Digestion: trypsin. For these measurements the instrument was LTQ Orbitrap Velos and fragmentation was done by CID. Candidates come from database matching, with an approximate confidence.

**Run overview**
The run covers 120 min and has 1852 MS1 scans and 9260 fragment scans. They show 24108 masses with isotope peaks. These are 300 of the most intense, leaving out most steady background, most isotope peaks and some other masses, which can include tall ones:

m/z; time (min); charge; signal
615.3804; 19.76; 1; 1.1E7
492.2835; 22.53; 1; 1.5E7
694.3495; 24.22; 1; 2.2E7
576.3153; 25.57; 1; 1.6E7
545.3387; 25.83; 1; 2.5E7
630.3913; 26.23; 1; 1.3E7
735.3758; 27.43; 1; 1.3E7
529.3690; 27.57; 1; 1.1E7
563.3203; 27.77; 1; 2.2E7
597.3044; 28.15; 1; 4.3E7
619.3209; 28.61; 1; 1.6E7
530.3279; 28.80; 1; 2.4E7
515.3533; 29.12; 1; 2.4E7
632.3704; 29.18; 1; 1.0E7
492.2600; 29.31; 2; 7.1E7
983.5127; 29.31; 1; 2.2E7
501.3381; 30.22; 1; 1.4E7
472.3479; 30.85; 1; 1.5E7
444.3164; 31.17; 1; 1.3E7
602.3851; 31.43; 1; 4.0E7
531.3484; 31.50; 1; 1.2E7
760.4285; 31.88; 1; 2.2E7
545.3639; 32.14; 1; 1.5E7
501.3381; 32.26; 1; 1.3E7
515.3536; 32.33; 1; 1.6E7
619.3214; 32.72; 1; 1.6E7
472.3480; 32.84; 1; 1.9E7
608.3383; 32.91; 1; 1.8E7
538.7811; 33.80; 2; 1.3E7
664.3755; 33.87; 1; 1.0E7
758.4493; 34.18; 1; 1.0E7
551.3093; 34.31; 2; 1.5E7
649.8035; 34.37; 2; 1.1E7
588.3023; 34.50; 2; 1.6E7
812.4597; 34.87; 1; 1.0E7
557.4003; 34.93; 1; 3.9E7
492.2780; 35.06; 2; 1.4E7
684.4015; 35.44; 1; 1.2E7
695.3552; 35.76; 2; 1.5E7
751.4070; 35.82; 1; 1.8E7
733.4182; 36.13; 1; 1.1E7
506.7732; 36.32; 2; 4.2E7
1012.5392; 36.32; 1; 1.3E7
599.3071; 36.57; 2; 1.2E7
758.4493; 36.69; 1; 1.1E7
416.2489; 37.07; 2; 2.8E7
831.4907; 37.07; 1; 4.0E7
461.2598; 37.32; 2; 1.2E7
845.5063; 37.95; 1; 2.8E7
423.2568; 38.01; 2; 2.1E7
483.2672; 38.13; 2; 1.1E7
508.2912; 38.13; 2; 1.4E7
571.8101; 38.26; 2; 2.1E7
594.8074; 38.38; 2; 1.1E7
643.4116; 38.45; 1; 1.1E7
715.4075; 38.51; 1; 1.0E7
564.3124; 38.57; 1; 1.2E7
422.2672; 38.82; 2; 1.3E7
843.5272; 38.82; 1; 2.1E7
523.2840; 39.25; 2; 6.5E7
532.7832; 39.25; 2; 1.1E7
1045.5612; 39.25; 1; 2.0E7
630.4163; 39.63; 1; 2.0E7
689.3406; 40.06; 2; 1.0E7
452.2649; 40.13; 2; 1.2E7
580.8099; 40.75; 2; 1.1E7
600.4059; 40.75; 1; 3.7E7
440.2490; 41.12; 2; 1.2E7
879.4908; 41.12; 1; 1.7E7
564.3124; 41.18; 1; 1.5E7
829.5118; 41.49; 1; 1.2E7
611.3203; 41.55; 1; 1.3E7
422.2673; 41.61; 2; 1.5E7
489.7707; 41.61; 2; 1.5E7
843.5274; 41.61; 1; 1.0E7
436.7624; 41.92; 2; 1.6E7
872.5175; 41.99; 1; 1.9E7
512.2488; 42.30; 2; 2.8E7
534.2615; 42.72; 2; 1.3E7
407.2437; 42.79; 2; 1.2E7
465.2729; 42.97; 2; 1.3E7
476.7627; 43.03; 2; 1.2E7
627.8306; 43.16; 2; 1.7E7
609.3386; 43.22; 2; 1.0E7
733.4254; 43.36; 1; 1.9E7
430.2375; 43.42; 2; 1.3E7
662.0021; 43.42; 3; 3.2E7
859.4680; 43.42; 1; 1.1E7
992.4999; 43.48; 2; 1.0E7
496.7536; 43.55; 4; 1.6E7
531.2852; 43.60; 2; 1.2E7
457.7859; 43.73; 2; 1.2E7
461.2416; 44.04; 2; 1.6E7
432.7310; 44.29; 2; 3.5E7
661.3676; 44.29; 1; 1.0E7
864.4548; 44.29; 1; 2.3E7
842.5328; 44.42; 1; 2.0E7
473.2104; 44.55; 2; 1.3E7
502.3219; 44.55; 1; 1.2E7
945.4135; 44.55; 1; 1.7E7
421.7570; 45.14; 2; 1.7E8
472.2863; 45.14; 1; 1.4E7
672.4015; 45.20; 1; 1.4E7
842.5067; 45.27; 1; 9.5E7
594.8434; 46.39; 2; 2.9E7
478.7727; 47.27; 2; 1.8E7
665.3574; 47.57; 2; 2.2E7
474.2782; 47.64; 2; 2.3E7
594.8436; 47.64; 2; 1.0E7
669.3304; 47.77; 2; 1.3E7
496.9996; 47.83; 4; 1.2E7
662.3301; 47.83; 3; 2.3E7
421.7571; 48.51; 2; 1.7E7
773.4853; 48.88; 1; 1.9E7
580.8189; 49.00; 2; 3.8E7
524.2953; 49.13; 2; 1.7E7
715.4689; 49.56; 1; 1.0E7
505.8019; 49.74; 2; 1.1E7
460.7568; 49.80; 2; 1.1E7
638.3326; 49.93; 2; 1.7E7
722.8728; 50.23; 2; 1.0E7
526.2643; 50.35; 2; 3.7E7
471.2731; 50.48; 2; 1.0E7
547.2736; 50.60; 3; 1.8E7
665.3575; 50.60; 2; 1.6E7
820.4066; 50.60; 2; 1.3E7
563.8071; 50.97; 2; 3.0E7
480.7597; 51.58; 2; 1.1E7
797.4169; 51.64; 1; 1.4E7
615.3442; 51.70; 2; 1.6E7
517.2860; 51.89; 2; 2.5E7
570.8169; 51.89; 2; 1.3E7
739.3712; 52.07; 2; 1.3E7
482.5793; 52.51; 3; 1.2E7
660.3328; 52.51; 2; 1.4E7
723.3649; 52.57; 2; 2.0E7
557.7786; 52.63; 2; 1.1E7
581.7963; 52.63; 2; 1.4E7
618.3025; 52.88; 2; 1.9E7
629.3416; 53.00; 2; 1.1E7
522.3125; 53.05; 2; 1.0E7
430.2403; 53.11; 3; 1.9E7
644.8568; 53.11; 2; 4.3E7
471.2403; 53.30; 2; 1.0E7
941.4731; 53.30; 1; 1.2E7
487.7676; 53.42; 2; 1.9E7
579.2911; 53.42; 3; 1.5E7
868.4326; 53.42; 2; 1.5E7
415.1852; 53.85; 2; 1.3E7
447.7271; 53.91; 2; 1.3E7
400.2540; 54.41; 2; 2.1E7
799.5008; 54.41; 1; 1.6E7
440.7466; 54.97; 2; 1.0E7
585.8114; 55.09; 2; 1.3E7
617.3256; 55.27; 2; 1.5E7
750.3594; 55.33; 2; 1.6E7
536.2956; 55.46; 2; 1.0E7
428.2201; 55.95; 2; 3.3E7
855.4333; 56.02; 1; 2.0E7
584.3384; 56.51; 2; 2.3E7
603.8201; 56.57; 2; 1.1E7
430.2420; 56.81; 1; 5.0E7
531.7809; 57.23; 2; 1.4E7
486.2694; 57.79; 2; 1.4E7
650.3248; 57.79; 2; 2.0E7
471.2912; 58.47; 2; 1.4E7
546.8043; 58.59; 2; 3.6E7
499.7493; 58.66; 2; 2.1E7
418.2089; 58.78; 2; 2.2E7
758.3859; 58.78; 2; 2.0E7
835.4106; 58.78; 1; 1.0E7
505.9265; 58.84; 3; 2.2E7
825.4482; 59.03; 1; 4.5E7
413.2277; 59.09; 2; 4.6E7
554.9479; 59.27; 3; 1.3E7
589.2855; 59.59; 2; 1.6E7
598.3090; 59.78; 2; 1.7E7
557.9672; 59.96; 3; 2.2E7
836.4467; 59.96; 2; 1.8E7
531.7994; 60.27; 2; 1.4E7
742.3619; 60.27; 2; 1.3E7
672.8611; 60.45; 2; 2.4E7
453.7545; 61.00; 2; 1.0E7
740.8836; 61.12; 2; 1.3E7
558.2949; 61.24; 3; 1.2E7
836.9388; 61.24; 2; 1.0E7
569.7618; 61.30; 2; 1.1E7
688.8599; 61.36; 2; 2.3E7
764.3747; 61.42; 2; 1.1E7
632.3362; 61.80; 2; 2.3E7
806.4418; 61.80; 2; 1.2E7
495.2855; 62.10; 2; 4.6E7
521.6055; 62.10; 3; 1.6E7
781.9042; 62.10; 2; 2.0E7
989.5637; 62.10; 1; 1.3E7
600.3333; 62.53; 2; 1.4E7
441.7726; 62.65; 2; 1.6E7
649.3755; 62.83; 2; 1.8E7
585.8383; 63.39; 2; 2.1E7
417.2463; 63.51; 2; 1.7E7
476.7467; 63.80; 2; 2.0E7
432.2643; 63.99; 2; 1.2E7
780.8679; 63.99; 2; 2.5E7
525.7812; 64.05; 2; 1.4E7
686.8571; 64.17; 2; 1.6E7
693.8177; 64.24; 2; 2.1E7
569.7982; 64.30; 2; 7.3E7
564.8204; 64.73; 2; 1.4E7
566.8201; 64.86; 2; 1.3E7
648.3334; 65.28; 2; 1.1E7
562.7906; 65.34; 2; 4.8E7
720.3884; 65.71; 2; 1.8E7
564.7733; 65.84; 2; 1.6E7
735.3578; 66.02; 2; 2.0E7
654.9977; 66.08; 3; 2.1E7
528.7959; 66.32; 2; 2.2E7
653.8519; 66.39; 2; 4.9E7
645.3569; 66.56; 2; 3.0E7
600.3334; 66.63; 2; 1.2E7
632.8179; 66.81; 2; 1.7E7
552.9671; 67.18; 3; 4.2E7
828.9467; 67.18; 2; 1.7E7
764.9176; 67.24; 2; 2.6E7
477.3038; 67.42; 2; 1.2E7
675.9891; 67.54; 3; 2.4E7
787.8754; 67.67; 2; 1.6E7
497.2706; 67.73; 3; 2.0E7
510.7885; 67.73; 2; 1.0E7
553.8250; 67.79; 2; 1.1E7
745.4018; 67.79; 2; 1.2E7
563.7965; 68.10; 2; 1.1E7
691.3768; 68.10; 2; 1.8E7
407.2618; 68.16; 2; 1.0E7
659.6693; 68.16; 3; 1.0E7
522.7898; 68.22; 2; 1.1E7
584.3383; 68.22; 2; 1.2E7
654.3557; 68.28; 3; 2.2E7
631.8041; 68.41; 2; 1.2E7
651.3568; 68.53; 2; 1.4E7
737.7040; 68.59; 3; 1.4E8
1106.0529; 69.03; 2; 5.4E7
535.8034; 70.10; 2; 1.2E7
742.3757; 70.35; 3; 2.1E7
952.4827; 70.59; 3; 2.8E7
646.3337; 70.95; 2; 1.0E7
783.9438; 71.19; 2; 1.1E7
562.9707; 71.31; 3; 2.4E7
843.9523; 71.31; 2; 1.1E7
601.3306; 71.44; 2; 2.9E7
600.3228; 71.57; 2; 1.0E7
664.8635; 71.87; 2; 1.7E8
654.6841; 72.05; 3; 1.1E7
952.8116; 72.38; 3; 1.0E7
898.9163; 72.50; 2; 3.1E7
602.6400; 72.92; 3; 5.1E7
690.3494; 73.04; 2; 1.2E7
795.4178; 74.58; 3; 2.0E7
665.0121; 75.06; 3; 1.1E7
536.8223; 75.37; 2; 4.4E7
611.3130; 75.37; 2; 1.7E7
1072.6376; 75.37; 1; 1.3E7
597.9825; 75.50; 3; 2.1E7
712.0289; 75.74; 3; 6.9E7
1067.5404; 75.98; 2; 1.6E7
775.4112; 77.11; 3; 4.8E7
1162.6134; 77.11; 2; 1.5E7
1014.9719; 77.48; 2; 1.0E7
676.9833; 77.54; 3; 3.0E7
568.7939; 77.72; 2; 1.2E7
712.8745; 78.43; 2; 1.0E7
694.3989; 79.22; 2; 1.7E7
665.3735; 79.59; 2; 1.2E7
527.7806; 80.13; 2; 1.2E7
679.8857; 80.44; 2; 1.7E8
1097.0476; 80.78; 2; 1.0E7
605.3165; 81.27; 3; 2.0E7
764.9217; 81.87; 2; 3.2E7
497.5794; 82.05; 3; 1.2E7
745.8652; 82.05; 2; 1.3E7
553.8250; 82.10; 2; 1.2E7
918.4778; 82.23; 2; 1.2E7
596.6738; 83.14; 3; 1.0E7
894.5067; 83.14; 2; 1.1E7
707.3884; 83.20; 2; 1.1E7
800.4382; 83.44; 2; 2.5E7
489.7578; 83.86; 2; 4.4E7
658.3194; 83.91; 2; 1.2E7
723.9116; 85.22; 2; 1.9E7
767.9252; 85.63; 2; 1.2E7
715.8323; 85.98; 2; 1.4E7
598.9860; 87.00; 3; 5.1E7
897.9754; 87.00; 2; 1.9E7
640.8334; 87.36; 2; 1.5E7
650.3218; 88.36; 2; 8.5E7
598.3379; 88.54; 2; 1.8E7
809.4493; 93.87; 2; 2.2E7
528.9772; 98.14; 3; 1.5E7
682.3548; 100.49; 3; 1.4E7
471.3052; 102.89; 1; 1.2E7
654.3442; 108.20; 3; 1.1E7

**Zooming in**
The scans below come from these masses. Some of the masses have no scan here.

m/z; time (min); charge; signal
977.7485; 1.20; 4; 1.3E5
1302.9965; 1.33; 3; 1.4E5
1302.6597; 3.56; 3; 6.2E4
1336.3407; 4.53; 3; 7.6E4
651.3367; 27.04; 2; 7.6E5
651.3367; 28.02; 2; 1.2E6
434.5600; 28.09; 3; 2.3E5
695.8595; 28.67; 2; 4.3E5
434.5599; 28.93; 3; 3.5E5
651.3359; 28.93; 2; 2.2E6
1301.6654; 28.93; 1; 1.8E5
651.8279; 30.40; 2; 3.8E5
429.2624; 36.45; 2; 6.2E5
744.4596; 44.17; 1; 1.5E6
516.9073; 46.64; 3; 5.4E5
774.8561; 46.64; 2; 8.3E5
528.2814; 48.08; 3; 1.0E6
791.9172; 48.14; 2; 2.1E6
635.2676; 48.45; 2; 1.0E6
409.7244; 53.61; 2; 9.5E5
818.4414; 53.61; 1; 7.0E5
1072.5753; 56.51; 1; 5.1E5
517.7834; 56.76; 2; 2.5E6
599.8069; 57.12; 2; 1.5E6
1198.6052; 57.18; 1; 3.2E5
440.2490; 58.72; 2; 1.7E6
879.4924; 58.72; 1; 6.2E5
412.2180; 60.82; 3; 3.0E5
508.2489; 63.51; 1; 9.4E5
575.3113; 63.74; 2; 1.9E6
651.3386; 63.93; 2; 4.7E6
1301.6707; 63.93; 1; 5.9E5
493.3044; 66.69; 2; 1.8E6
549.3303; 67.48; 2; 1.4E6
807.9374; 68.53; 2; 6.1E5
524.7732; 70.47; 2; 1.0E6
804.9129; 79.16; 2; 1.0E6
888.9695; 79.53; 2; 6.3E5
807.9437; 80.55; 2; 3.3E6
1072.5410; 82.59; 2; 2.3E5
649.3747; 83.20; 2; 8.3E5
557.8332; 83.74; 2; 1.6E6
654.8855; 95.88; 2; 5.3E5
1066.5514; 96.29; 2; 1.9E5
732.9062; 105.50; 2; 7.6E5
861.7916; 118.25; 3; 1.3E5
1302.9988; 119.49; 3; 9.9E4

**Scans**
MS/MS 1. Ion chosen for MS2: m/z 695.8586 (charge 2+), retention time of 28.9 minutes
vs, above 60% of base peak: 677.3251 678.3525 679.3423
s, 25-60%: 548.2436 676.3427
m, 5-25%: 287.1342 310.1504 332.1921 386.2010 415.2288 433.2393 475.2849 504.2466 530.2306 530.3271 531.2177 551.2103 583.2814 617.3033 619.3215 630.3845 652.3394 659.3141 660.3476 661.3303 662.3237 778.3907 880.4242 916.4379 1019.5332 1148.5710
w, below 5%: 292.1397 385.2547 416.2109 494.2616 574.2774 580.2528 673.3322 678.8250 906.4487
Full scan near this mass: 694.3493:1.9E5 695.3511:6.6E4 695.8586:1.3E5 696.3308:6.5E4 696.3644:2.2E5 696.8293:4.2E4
Fragment ions:
  475.28 y5
  778.39 y8
  906.45 y9
  916.44 b8
  1019.53 y10
  1148.57 y11
Best match: NKELQTSDGTAVK (0.80); anything else (0.20)

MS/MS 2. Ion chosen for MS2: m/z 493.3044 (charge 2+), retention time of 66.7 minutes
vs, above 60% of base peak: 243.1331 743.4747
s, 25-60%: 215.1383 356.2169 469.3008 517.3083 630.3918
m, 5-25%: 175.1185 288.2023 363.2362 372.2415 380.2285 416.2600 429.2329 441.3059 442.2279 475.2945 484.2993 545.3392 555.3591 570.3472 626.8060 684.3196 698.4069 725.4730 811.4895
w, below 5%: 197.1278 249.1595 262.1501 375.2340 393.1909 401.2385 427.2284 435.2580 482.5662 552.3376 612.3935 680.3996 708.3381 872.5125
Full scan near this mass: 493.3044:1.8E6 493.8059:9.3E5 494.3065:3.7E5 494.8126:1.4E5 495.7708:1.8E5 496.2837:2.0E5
Fragment ions:
  175.12 y1
  215.14 a2
  243.13 b2
  288.20 y2
  356.22 b3
  363.24 y6-H2O++
  372.24 y6++
  416.26 y3
  441.31 a4
  469.30 b4
  484.30 p-H2O++
  517.31 y4
  552.34 b5-H2O
  570.35 b5
  630.39 y5
  680.40 b6-H2O
  698.41 b6
  743.47 y6
  811.49 b7
  872.51 y7
Best match: LEILTQLR (0.99)

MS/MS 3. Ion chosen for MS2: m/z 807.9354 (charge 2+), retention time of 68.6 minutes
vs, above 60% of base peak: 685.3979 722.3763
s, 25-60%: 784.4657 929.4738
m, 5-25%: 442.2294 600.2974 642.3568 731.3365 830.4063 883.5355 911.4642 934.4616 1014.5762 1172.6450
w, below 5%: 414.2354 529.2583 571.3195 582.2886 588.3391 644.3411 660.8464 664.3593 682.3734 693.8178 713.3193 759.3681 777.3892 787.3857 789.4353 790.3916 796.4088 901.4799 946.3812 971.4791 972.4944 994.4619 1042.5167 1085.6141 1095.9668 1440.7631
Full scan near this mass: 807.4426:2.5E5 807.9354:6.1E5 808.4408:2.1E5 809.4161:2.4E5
Fragment ions:
  414.24 b4
  442.23 NLVD internal
  529.26 b5
  571.32 y5-NH3
  588.34 y5
  685.40 y6
  784.47 y7
  830.41 b8
  901.48 a9
  911.46 b9-H2O
  929.47 b9
  1085.61 y10
Best match: SNLVDMGIVPVQVDK selected as M+1 (0.50); anything else (0.50)

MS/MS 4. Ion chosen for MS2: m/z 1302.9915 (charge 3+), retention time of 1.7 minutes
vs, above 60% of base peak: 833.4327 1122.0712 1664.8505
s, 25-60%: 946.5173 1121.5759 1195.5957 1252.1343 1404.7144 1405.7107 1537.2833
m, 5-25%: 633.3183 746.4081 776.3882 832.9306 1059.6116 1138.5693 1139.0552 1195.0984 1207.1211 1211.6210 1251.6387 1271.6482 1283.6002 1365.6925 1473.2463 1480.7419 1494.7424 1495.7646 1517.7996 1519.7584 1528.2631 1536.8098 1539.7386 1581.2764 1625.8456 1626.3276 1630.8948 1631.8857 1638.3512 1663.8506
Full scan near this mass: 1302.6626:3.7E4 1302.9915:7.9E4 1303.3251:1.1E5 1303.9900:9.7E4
Fragment ions:
  633.32 y6
  746.41 y7
  776.39 b15++
  832.93 b16++
  833.43 y8
  946.52 y9
  1059.61 y10
  1122.07 y21++
  1139.06 b22++
  1195.60 b11
  1207.12 y23++
  1252.13 b24++
  1271.65 y24++
  1365.69 b13
  1404.71 y13
  1405.71 y27-NH3++
  1494.74 b14
  1517.80 y14
  1581.28 b30++
  1625.85 y31++
  1630.89 y15
  1631.89 y15 M+1
  1664.85 b16
Best match: AIEN[Deamidated]VEGPIRDAVEGLPAEDQ[Deamidated]ALIDETLISLDGSLNK (0.85); anything else (0.15)

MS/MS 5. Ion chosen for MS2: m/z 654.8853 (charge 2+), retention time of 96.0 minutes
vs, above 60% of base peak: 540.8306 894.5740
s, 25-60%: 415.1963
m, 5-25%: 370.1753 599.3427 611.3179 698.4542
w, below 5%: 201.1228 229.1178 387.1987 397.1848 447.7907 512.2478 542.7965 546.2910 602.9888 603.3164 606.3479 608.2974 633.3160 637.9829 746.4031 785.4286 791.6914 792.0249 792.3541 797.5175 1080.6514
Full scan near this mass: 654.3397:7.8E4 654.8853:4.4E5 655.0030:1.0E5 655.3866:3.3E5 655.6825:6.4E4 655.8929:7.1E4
Fragment ions:
  201.12 a2
  229.12 b2
  387.20 a3
  397.18 b3-H2O
  415.20 b3
  447.79 y8++
  512.25 b4
  540.83 y9++
  611.32 b5
  698.45 y6
  797.52 y7
  894.57 y8
  1080.65 y9
Best match: DIWPVPLTVLR (0.90)

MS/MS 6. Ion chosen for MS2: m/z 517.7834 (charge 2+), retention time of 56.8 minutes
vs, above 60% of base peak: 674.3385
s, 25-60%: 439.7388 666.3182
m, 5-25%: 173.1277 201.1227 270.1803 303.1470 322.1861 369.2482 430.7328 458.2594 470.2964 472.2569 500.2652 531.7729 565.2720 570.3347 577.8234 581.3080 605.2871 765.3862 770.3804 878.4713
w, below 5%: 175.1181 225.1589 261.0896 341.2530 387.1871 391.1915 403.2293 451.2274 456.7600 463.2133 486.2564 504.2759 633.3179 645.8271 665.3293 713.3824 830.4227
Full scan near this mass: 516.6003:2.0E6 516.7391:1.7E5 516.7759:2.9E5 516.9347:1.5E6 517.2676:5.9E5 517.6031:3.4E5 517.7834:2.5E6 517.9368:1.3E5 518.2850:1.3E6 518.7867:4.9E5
Fragment ions:
  175.12 y1
  270.18 b3
  322.19 y2
  341.25 a4
  369.25 b4
  430.73 y7-H2O++
  439.74 y7++
  451.23 y3
  470.30 b5
  565.27 y4
  666.32 y5
  713.38 b7
  765.39 y6
  878.47 y7
Best match: GVLVTNEFR (0.50); GVIVTNEFR (0.50)

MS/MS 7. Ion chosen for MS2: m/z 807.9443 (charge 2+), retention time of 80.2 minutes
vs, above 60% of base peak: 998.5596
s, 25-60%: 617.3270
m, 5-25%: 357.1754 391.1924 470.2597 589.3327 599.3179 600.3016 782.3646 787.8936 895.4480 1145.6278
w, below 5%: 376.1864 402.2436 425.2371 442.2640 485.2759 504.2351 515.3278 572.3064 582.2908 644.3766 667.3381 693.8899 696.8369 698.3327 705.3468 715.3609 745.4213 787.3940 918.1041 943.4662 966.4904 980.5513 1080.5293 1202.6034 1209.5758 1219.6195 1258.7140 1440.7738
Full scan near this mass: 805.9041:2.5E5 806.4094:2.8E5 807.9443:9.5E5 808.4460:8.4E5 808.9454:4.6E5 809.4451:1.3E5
Fragment ions:
  357.18 b3
  402.24 y3
  442.26 a4
  470.26 b4
  515.33 y4
  589.33 a5
  599.32 b5-H2O
  600.30 b5-NH3
  617.33 b5
  644.38 y5
  693.89 y12++
  745.42 y6
  980.55 y9-H2O
  998.56 y9
  1145.63 y10
  1258.71 y11
  1440.77 b13
Best match: LDQLFPVGTELQVR (0.99)

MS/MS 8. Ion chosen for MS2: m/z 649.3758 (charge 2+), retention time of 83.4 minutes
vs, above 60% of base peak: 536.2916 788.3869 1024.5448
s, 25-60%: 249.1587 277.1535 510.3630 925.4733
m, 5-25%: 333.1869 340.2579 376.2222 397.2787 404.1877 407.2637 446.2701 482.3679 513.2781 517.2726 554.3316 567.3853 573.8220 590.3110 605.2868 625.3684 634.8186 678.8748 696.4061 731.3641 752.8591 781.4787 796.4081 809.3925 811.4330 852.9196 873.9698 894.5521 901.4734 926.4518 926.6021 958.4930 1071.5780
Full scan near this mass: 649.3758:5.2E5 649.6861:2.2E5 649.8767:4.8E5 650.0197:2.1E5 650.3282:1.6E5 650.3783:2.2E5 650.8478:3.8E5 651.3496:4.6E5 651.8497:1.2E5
Fragment ions:
  340.26 b3
  397.28 b4
  404.19 y3
  482.37 a5
  510.36 b5
  517.27 y4
  536.29 y10++
  567.39 b6
  731.36 y6
  781.48 b8
  788.39 y7
  901.47 y8
  958.49 y9
  1071.58 y10
Best match: LILGLGDVLNDR (0.50); IILGLGDVLNDR (0.50)

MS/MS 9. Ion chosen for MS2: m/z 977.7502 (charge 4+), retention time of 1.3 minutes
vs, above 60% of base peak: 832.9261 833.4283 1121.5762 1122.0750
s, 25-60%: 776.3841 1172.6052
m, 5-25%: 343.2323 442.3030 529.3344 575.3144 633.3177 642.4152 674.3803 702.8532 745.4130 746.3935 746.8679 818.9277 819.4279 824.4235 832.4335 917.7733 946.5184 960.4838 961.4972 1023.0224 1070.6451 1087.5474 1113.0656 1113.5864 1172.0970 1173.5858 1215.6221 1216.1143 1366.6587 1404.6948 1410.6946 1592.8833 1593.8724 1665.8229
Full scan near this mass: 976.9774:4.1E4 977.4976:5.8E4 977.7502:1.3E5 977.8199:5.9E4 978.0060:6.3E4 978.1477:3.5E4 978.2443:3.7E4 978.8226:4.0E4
Fragment ions:
  633.32 y6
  702.85 y13++
  746.39 y7
  776.38 b15++
  824.42 b16-NH3++
  832.93 b16++
  833.43 y8
  946.52 y9
  1113.07 y21-NH3++
  1121.58 y21++
  1122.08 y21++ M+1
  1404.69 y13
Best match: AIEN[Deamidated]VEGPIRDAVEGLPAEDQALIDETLISLDGSLNK selected as M+2 (0.60); anything else (0.40)

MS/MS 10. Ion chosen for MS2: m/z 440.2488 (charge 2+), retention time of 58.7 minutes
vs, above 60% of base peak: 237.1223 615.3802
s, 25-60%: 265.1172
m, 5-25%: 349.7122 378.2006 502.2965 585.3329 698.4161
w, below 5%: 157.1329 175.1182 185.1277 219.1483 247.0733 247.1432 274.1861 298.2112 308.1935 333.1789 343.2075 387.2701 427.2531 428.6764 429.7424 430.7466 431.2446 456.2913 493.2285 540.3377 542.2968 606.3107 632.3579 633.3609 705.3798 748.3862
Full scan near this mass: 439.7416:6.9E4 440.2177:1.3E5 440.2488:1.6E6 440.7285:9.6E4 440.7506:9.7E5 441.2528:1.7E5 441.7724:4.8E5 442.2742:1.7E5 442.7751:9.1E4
Fragment ions:
  175.12 y1
  237.12 a2
  265.12 b2
  274.19 y2
  308.19 y5++
  378.20 b3
  387.27 y3
  431.24 p-H2O++
  493.23 b4
  502.30 y4
  606.31 b5
  615.38 y5
  705.38 b6
Best match: TYIDLVR (0.98)

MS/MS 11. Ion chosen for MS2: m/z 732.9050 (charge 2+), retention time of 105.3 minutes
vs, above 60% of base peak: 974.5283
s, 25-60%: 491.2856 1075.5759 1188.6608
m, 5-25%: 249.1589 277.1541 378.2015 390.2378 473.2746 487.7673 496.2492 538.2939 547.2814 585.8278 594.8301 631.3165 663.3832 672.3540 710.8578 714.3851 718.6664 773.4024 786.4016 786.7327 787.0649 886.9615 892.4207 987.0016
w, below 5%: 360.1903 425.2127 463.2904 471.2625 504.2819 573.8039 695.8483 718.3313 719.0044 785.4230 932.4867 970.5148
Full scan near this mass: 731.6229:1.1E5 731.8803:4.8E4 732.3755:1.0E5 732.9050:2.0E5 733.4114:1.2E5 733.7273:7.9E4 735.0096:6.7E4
Fragment ions:
  249.16 a2
  277.15 b2
  390.24 b3
  463.29 a4
  473.27 b4-H2O
  487.77 y8++
  491.29 b4
  538.29 y9++
  585.83 y10-H2O++
  594.83 y10++
  663.38 y5
  974.53 y8
  1075.58 y9
  1188.66 y10
Best match: YLLTPDVFDILR (0.90)

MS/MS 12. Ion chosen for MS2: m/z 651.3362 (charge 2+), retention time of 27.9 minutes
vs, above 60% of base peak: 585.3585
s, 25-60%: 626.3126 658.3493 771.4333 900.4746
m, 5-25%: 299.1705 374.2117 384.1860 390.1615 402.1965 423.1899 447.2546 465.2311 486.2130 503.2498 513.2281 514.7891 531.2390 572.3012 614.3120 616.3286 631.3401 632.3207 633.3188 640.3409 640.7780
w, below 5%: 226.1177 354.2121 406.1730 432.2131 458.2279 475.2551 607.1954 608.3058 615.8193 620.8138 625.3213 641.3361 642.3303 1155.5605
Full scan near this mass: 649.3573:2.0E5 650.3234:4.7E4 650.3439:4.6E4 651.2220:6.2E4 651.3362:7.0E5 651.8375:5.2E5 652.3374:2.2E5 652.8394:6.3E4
Fragment ions:
  384.19 b4-H2O
  402.20 b4
  447.25 y5
  513.23 b5-H2O
  514.79 y10++
  531.24 b5
  572.30 y11++
  615.82 y12++
  626.31 b6-H2O
  640.34 y7-H2O
  642.33 p-H2O++
  658.35 y7
  771.43 y8
  900.47 y9
  1155.56 b12
Best match: ASN[Deamidated]KEIPNGTAAK (0.99)

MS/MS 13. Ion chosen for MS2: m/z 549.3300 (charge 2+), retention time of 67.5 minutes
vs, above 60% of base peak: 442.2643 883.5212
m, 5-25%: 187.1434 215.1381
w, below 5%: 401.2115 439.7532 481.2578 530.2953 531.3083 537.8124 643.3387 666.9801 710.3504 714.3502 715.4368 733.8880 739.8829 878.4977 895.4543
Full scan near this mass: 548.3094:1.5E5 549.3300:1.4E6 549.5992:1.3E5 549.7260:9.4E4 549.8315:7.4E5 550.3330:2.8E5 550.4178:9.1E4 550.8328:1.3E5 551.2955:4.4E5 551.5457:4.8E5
Fragment ions:
  187.14 a2
  215.14 b2
  442.26 y8++
  883.52 y8
Best match: TIPDNLIALK (0.30); anything else (0.70)

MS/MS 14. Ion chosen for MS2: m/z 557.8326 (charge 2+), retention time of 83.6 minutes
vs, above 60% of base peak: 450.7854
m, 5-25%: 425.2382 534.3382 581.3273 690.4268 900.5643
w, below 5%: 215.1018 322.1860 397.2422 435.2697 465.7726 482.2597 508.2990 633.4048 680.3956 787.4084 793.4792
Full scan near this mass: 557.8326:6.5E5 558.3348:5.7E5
Fragment ions:
  215.10 b2
  322.19 y2
  397.24 a4
  425.24 b4
  435.27 y3
  450.79 y8++
  482.26 b5
  508.30 y9++
  534.34 y4
  581.33 b6
  633.40 y5
  680.40 b7
  690.43 y6
  793.48 b8
  900.56 y8
Best match: VDPLGVVIFR (0.99)

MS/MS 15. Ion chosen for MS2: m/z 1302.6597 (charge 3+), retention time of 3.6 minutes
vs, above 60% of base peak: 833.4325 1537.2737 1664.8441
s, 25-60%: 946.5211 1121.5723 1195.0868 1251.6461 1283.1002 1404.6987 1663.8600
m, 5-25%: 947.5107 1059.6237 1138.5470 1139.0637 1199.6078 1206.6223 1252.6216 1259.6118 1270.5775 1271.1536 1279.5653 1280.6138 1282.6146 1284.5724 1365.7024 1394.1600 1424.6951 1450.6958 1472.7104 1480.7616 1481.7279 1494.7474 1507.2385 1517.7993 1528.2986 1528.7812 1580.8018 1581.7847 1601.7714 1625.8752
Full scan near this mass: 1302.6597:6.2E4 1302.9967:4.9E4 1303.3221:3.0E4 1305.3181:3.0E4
Against scan 4, the neutral mass is about 1.00 Da lighter. Recurring here: that scan's b13, b14, b16, y8, y9, y10, y13 and y14. Moved by the same mass, divided by the ion's charge: scan 4's b22++ to 1138.55, b24++ to 1251.65, b30++ to 1580.80, y21++ to 1121.57, y23++ to 1206.62.
Fragment ions:
  833.43 y8
  946.52 y9
  1059.62 y10
  1121.57 y21++
  1138.55 b22++
  1195.09 b23++
  1206.62 y23++
  1251.65 b24++
  1271.15 y24++
  1365.70 b13
  1404.70 y13
  1480.76 b28++
  1494.75 b14
  1517.80 y14
  1528.30 b29-H2O++
  1528.78 b29-NH3++
  1537.27 b29++
  1580.80 b30++
  1664.84 b16
Best match: AIEN[Deamidated]VEGPIRDAVEGLPAEDQALIDETLISLDGSLNK (0.75); anything else (0.25)

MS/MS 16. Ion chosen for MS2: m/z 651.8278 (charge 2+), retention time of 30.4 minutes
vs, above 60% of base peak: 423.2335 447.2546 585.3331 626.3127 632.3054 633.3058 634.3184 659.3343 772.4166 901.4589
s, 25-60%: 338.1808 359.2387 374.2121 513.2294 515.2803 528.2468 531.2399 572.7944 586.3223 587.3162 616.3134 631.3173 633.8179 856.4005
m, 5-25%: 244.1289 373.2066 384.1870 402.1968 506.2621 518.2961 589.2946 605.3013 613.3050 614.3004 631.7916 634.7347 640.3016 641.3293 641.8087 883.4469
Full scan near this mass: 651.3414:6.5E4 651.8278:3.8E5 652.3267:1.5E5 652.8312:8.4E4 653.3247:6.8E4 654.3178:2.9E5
Compared with scan 12, the neutral mass is about 0.98 Da heavier. Shared peaks include scan 12's b4, b5 and y5. Shifted by that mass, divided by the ion's charge: scan 12's y7 to 659.33, y8 to 772.42, y9 to 901.46, y10++ to 515.28, y11++ to 572.79.
Fragment ions:
  244.13 N[Deamidated]K internal
  373.21 y4-NH3
  384.19 b4-H2O
  402.20 b4
  447.25 y5
  513.23 b5-H2O
  515.28 y10++
  531.24 b5
  572.79 y11++
  616.31 y12++
  626.31 b6-H2O
  641.33 y7-H2O
  659.33 y7
  772.42 y8
  856.40 b8
  883.45 y9-H2O
  901.46 y9
Best match: ASN[Deamidated]KEIPN[Deamidated]GTAAK (0.99)

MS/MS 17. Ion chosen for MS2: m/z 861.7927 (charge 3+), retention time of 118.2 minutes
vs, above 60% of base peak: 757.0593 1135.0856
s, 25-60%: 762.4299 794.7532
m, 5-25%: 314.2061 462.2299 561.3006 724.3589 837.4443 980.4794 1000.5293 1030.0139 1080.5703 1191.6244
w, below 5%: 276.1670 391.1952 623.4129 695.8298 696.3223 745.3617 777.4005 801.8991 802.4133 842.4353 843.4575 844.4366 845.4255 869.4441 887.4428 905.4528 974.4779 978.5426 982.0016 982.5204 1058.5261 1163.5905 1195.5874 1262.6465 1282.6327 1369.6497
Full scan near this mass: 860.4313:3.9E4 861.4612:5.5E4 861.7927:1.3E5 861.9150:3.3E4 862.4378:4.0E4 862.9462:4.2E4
Fragment ions: no assignments
Best match: unassigned

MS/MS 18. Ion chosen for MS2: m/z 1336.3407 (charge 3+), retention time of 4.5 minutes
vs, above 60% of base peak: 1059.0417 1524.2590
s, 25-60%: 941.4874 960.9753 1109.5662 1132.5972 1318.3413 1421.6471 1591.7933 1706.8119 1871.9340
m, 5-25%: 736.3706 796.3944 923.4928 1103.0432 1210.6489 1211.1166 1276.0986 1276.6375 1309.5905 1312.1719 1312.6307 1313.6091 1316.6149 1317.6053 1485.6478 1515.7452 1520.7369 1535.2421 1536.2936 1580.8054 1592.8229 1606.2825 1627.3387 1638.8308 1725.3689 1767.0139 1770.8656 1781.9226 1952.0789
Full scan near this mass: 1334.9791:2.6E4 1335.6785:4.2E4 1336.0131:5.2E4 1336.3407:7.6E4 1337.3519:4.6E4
Fragment ions:
  736.37 y6
  796.39 y15++
  923.49 b10-H2O
  941.49 b10
  960.98 y18++
  1059.04 y20++
  1109.57 b12
  1591.79 y15
  1706.81 y16
Best match: GSSAPSILDIPAQTVM[Oxidation]TTTPVTLDPSTLASDALTLMESR selected as M+3 (0.60); anything else (0.40)

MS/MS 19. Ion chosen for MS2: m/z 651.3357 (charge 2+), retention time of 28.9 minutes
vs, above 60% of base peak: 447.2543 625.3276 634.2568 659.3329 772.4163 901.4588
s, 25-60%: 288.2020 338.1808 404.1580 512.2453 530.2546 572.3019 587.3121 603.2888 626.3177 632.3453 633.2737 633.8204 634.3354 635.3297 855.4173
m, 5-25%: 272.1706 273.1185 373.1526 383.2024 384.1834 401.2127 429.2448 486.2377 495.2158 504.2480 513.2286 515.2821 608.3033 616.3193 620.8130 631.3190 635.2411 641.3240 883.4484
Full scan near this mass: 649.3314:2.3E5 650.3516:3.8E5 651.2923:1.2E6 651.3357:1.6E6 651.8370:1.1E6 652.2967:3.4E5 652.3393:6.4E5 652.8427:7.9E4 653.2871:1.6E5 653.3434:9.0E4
Relative to scan 16, this peptide measures about 0.98 Da lighter. Recurring here: that scan's y5, y7, y8, y9 and y10++. Moved by the same mass, divided by the ion's charge: scan 16's b4 to 401.21, b5 to 530.25, b8 to 855.42, y11++ to 572.30.
Fragment ions:
  273.12 b3
  383.20 b4-H2O
  384.18 b4-NH3
  401.21 b4
  429.24 y5-H2O
  447.25 y5
  512.25 b5-H2O
  513.23 b5-NH3
  515.28 y10++
  530.25 b5
  572.30 y11++
  625.33 b6-H2O
  626.32 b6-NH3
  641.32 y7-H2O
  659.33 y7
  772.42 y8
  855.42 b8
  883.45 y9-H2O
  901.46 y9
Best match: ASNKEIPN[Deamidated]GTAAK (0.99)

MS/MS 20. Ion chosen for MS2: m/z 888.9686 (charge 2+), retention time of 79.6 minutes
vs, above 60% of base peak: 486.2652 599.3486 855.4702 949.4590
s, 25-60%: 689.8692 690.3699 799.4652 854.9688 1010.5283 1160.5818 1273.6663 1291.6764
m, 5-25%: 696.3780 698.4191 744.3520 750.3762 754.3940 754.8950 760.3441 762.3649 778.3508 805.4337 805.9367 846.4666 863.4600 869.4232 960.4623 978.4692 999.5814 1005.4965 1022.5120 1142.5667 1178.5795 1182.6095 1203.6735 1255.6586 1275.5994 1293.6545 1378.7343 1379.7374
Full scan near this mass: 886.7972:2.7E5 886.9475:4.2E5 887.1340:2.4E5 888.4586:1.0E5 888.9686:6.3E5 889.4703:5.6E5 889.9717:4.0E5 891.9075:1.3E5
Fragment ions:
  486.27 y4
  599.35 y5
  698.42 y6
  760.34 b7-H2O
  778.35 b7
  799.47 y7
  960.46 b9-H2O
  978.47 b9
  999.58 y9
  1160.58 b11-H2O
  1178.58 b11
  1203.67 y11
  1273.67 b12-H2O
  1291.68 b12
Best match: TLETQ[Deamidated]GFTVTVLPVDR (0.85); anything else (0.15)

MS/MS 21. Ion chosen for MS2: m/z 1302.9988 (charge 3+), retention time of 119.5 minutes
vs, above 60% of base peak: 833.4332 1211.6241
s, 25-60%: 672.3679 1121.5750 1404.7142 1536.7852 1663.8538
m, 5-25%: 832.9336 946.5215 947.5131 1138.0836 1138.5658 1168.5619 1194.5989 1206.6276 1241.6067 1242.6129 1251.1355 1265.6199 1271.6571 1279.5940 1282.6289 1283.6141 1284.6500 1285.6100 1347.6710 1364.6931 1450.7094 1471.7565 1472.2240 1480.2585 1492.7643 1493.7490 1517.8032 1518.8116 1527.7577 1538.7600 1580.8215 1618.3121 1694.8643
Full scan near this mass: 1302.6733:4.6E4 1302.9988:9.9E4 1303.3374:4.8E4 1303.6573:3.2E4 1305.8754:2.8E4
Fragment ions:
  833.43 y8
  946.52 y9
  1121.58 y21++
  1194.60 b11
  1206.63 y23++
  1242.61 b24-NH3++
  1251.14 b24++
  1347.67 b13-NH3
  1364.69 b13
  1404.71 y13
  1471.76 b28-NH3++
  1480.26 b28++
  1493.75 b14
  1517.80 y14
  1518.81 y14 M+1
  1527.76 b29-H2O++
  1536.79 b29++
  1663.85 b16
Best match: AIENVEGPIRDAVEGLPAEDQALIDETLISLDGSLNK selected as M+2 (0.90)

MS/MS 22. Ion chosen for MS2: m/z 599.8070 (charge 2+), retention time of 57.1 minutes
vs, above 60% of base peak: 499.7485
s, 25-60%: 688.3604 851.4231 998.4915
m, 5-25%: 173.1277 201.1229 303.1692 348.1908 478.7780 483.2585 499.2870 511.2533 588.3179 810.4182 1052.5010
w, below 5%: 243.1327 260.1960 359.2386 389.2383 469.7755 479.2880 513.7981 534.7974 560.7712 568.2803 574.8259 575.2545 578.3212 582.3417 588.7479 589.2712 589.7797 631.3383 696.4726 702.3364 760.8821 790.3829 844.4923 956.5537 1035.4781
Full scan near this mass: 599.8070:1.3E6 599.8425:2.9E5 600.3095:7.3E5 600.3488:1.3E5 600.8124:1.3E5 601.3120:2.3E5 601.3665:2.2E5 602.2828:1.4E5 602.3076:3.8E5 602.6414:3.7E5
Fragment ions:
  173.13 a2
  201.12 b2
  243.13 EL internal
  260.20 y2
  348.19 b3
  389.24 y3
  483.26 a4
  499.29 y4-H2O
  499.75 y8++
  511.25 b4
  568.28 b5
  631.34 y5
  688.36 y6
  851.42 y7
  998.49 y8
  1035.48 b9-NH3
  1052.50 b9
Best match: SIFYGNQELK (0.99)

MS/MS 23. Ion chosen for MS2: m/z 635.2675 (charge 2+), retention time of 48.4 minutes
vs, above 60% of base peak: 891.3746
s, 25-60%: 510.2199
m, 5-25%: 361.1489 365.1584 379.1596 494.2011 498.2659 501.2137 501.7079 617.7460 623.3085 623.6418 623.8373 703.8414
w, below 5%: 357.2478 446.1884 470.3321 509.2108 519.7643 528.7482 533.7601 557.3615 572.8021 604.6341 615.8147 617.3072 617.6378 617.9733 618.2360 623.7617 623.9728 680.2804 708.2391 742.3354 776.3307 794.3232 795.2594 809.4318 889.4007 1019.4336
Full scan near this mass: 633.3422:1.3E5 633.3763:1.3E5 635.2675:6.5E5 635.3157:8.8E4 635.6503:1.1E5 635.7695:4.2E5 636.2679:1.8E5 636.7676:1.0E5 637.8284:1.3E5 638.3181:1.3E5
Fragment ions:
  361.15 b3-H2O
  365.16 y3
  379.16 b3
  446.19 y7++
  494.20 y4
  501.21 y8-H2O++
  501.71 y8-NH3++
  510.22 y8++
  680.28 y5
  776.33 b6
  794.32 y6
  891.37 y7
  1019.43 y8
Best match: YSQPNWECSR (0.99)

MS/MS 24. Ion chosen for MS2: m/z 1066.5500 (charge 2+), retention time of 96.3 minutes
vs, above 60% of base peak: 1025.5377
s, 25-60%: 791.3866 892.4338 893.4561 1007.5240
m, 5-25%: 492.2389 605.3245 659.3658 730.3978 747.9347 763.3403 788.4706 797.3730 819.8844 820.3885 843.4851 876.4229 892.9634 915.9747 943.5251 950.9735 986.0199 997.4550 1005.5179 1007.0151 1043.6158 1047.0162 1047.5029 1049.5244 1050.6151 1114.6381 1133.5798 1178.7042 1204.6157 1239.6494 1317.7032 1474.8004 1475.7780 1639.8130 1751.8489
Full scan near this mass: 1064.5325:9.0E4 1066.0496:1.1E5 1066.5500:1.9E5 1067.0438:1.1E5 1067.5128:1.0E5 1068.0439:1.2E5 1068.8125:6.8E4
Fragment ions:
  492.24 y4
  605.32 y5
  791.39 y7
  797.37 b7-NH3
  892.43 y8
  1005.52 y9
  1133.58 y10
  1204.62 y11
  1239.65 b11
  1317.70 y12
  1751.85 b16-NH3
Best match: LQTIDNELAQITGEIETSR selected as M+1 (0.90)

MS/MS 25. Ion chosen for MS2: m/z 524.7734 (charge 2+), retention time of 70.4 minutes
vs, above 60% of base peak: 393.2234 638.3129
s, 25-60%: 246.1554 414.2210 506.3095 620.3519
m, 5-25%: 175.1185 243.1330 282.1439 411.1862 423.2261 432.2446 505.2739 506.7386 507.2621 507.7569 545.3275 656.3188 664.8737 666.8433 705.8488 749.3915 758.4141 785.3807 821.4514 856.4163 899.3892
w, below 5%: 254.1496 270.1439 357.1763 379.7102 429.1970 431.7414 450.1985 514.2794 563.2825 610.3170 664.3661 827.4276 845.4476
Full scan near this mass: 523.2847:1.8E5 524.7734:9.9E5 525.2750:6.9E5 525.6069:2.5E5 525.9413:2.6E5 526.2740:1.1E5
Fragment ions:
  175.12 y1
  243.13 LE internal
  246.16 y2
  282.14 b3-H2O
  357.18 LEN internal
  393.22 y3
  411.19 b4-H2O
  423.23 y7-NH3++
  429.20 b4
  431.74 y7++
  506.31 y4
  620.35 y5
  638.31 b6-H2O
  656.32 b6
  749.39 y6
  785.38 b7-H2O
  845.45 y7-NH3
  856.42 b8-H2O
Best match: EGLENIFAR (0.99)

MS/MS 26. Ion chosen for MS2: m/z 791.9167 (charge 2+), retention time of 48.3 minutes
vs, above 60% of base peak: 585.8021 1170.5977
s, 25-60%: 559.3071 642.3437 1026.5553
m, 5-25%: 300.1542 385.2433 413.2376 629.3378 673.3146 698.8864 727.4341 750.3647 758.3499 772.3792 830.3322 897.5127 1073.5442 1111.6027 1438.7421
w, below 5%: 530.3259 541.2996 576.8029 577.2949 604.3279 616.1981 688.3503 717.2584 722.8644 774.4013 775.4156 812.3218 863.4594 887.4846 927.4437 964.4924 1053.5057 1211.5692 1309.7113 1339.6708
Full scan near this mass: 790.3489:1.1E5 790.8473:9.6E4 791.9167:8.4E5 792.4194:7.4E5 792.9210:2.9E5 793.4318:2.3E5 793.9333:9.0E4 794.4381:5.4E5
Fragment ions:
  300.15 b3
  385.24 a4
  413.24 b4
  530.33 y5
  585.80 y11++
  642.34 y12++
  698.89 y13++
  887.48 y8
  1053.51 b10
  1073.54 y10
  1170.60 y11
  1211.57 b12
  1339.67 b13
Best match: GEILPGQ[Deamidated]EEVASKPK (0.98)

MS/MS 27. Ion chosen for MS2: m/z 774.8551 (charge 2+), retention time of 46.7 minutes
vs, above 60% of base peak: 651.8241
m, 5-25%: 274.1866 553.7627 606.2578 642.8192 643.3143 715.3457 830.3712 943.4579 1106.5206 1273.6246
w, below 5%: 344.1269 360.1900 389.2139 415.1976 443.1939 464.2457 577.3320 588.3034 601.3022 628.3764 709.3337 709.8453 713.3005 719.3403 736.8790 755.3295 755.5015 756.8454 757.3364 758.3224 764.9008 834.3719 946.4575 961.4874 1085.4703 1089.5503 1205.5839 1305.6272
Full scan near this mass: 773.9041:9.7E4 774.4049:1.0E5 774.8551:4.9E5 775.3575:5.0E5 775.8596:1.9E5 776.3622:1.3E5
Fragment ions:
  344.13 b3
  360.19 y3-NH3
  415.20 a4
  443.19 b4
  464.25 y4
  553.76 y9++
  588.30 PVYLD internal
  601.30 y5
  606.26 b5
  642.82 y11-H2O++
  643.31 y11-NH3++
  651.82 y11++
  709.33 y12++
  715.35 y6
  719.34 b6
  830.37 y7
  834.37 b7
  943.46 y8
  1085.47 b9
  1106.52 y9
  1205.58 y10
Best match: MDPVYLDNHSTTR (0.99)

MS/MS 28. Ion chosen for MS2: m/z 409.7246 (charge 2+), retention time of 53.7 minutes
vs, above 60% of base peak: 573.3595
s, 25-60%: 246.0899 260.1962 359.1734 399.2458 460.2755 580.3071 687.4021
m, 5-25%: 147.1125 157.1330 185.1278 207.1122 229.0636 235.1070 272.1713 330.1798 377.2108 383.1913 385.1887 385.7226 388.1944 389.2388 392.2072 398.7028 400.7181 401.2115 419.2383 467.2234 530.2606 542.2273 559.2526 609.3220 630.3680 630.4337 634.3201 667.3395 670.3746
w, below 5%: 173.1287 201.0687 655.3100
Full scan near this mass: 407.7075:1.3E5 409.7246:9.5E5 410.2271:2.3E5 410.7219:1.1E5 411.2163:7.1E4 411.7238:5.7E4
Fragment ions:
  147.11 y1
  157.13 LA-CO internal
  185.13 LA internal
  229.06 b2-NH3
  246.09 b2
  260.20 y2
  359.17 b3
  389.24 y3
  400.72 p-H2O++
  401.21 p-NH3++
  460.28 y4
  542.23 b5-NH3
  559.25 b5
  573.36 y5
  655.31 b6-NH3
  670.37 y6-NH3
  687.40 y6
Best match: MNLAELK (0.99)

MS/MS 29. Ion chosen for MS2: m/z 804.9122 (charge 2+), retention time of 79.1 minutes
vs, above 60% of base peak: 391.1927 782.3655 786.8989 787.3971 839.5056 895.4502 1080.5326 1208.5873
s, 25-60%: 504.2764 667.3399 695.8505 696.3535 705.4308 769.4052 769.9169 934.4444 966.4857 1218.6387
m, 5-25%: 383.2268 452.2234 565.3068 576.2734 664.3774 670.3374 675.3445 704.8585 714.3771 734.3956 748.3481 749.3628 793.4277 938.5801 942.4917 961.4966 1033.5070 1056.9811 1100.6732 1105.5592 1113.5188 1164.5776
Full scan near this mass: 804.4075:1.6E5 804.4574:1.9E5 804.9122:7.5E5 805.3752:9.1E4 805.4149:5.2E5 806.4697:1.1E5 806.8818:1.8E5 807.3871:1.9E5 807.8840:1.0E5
Fragment ions:
  383.23 b4-H2O
  391.19 y3
  504.28 y4
  667.34 y5
  695.85 y12-H2O++
  696.35 y12-H2O++ M+1
  704.86 y12++
  714.38 b7
  782.37 y6
  895.45 y7
  942.49 b9
  966.49 y8
  1080.53 y9
  1105.56 b10
  1208.59 y10
  1218.64 b11
Best match: ISTVQNAIDYISER (0.99)

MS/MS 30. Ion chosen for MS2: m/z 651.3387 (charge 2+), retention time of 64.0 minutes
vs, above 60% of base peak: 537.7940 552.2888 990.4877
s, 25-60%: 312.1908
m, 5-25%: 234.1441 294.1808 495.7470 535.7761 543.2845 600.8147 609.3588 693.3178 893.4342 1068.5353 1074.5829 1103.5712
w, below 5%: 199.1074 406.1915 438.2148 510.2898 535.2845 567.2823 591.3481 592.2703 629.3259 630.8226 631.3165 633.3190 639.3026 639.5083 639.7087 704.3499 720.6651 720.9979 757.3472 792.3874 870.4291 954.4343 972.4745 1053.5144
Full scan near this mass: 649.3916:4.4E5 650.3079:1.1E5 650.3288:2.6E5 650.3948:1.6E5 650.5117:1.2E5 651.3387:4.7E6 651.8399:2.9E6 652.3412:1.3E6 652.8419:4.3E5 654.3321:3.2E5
Fragment ions:
  199.11 b2
  234.14 y2
  294.18 b3-H2O
  312.19 b3
  406.19 y4
  438.21 y8-H2O++
  495.75 y9++
  510.29 b5
  543.28 y10-H2O++
  552.29 y10++
  591.35 b6-H2O
  592.27 y5
  600.81 y11++
  609.36 b6
  693.32 y6
  792.39 y7
  893.43 y8
  972.47 y9-H2O
  990.49 y9
  1068.54 b10
  1103.57 y10
Best match: TPLPTVTWGDSK (0.99)

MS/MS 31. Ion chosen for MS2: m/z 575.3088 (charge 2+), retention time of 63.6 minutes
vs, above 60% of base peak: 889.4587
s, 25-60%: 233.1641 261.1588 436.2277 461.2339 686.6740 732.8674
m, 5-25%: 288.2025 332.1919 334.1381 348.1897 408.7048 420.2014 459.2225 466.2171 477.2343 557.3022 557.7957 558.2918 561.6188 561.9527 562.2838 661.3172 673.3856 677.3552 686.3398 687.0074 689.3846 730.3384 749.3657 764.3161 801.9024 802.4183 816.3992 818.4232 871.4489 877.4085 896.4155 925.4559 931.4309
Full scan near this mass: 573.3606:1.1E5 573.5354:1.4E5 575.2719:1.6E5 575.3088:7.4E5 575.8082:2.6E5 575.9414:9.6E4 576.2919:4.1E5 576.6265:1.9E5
Fragment ions:
  233.16 a2
  261.16 b2
  332.19 y3
  348.19 b3
  436.23 y8-H2O++
  459.22 b4-H2O
  461.23 y4
  477.23 b4
  558.29 b5-H2O
  673.39 y6
  689.38 b6
  818.42 b7
  871.45 y8-H2O
  889.46 y8
Best match: LFSEVLENAK (0.99)

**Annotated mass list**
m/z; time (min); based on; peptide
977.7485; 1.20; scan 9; AIEN[Deamidated]VEGPIRDAVEGLPAEDQALIDETLISLDGSLNK selected as M+2 (uncertain)
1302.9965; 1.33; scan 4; AIEN[Deamidated]VEGPIRDAVEGLPAEDQ[Deamidated]ALIDETLISLDGSLNK
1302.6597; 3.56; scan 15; AIEN[Deamidated]VEGPIRDAVEGLPAEDQALIDETLISLDGSLNK (uncertain)
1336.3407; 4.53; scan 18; GSSAPSILDIPAQTVM[Oxidation]TTTPVTLDPSTLASDALTLMESR selected as M+3 (uncertain)
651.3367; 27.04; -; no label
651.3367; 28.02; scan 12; ASN[Deamidated]KEIPNGTAAK
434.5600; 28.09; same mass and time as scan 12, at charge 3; ASN[Deamidated]KEIPNGTAAK
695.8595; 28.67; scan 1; NKELQTSDGTAVK (uncertain)
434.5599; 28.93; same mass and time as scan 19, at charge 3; ASNKEIPN[Deamidated]GTAAK
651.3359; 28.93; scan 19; ASNKEIPN[Deamidated]GTAAK
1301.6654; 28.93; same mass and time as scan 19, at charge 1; ASNKEIPN[Deamidated]GTAAK
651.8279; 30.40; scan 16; ASN[Deamidated]KEIPN[Deamidated]GTAAK
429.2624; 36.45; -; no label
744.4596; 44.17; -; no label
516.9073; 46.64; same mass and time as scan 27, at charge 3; MDPVYLDNHSTTR
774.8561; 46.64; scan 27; MDPVYLDNHSTTR
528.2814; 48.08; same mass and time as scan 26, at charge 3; GEILPGQ[Deamidated]EEVASKPK
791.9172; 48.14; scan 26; GEILPGQ[Deamidated]EEVASKPK
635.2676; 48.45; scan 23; YSQPNWECSR
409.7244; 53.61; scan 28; MNLAELK
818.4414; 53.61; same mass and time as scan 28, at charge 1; MNLAELK
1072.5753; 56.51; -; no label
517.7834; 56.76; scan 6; GVLVTNEFR (I or L uncertain)
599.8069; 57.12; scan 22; SIFYGNQELK
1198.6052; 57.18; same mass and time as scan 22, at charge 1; SIFYGNQELK
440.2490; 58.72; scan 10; TYIDLVR
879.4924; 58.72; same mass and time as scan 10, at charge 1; TYIDLVR
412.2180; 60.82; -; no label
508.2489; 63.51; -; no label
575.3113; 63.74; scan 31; LFSEVLENAK
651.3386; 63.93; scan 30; TPLPTVTWGDSK
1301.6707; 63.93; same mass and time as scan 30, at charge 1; TPLPTVTWGDSK
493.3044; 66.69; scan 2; LEILTQLR
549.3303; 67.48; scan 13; TIPDNLIALK (only a guess)
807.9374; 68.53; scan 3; SNLVDMGIVPVQVDK selected as M+1 (only a guess)
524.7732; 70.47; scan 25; EGLENIFAR
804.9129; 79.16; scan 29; ISTVQNAIDYISER
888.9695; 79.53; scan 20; TLETQ[Deamidated]GFTVTVLPVDR
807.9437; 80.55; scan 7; LDQLFPVGTELQVR
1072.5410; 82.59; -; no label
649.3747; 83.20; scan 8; LILGLGDVLNDR (I or L uncertain)
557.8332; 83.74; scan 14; VDPLGVVIFR
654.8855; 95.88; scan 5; DIWPVPLTVLR
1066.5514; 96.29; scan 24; LQTIDNELAQITGEIETSR selected as M+1
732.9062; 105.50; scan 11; YLLTPDVFDILR
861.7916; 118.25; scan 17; no label
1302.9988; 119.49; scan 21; AIENVEGPIRDAVEGLPAEDQALIDETLISLDGSLNK selected as M+2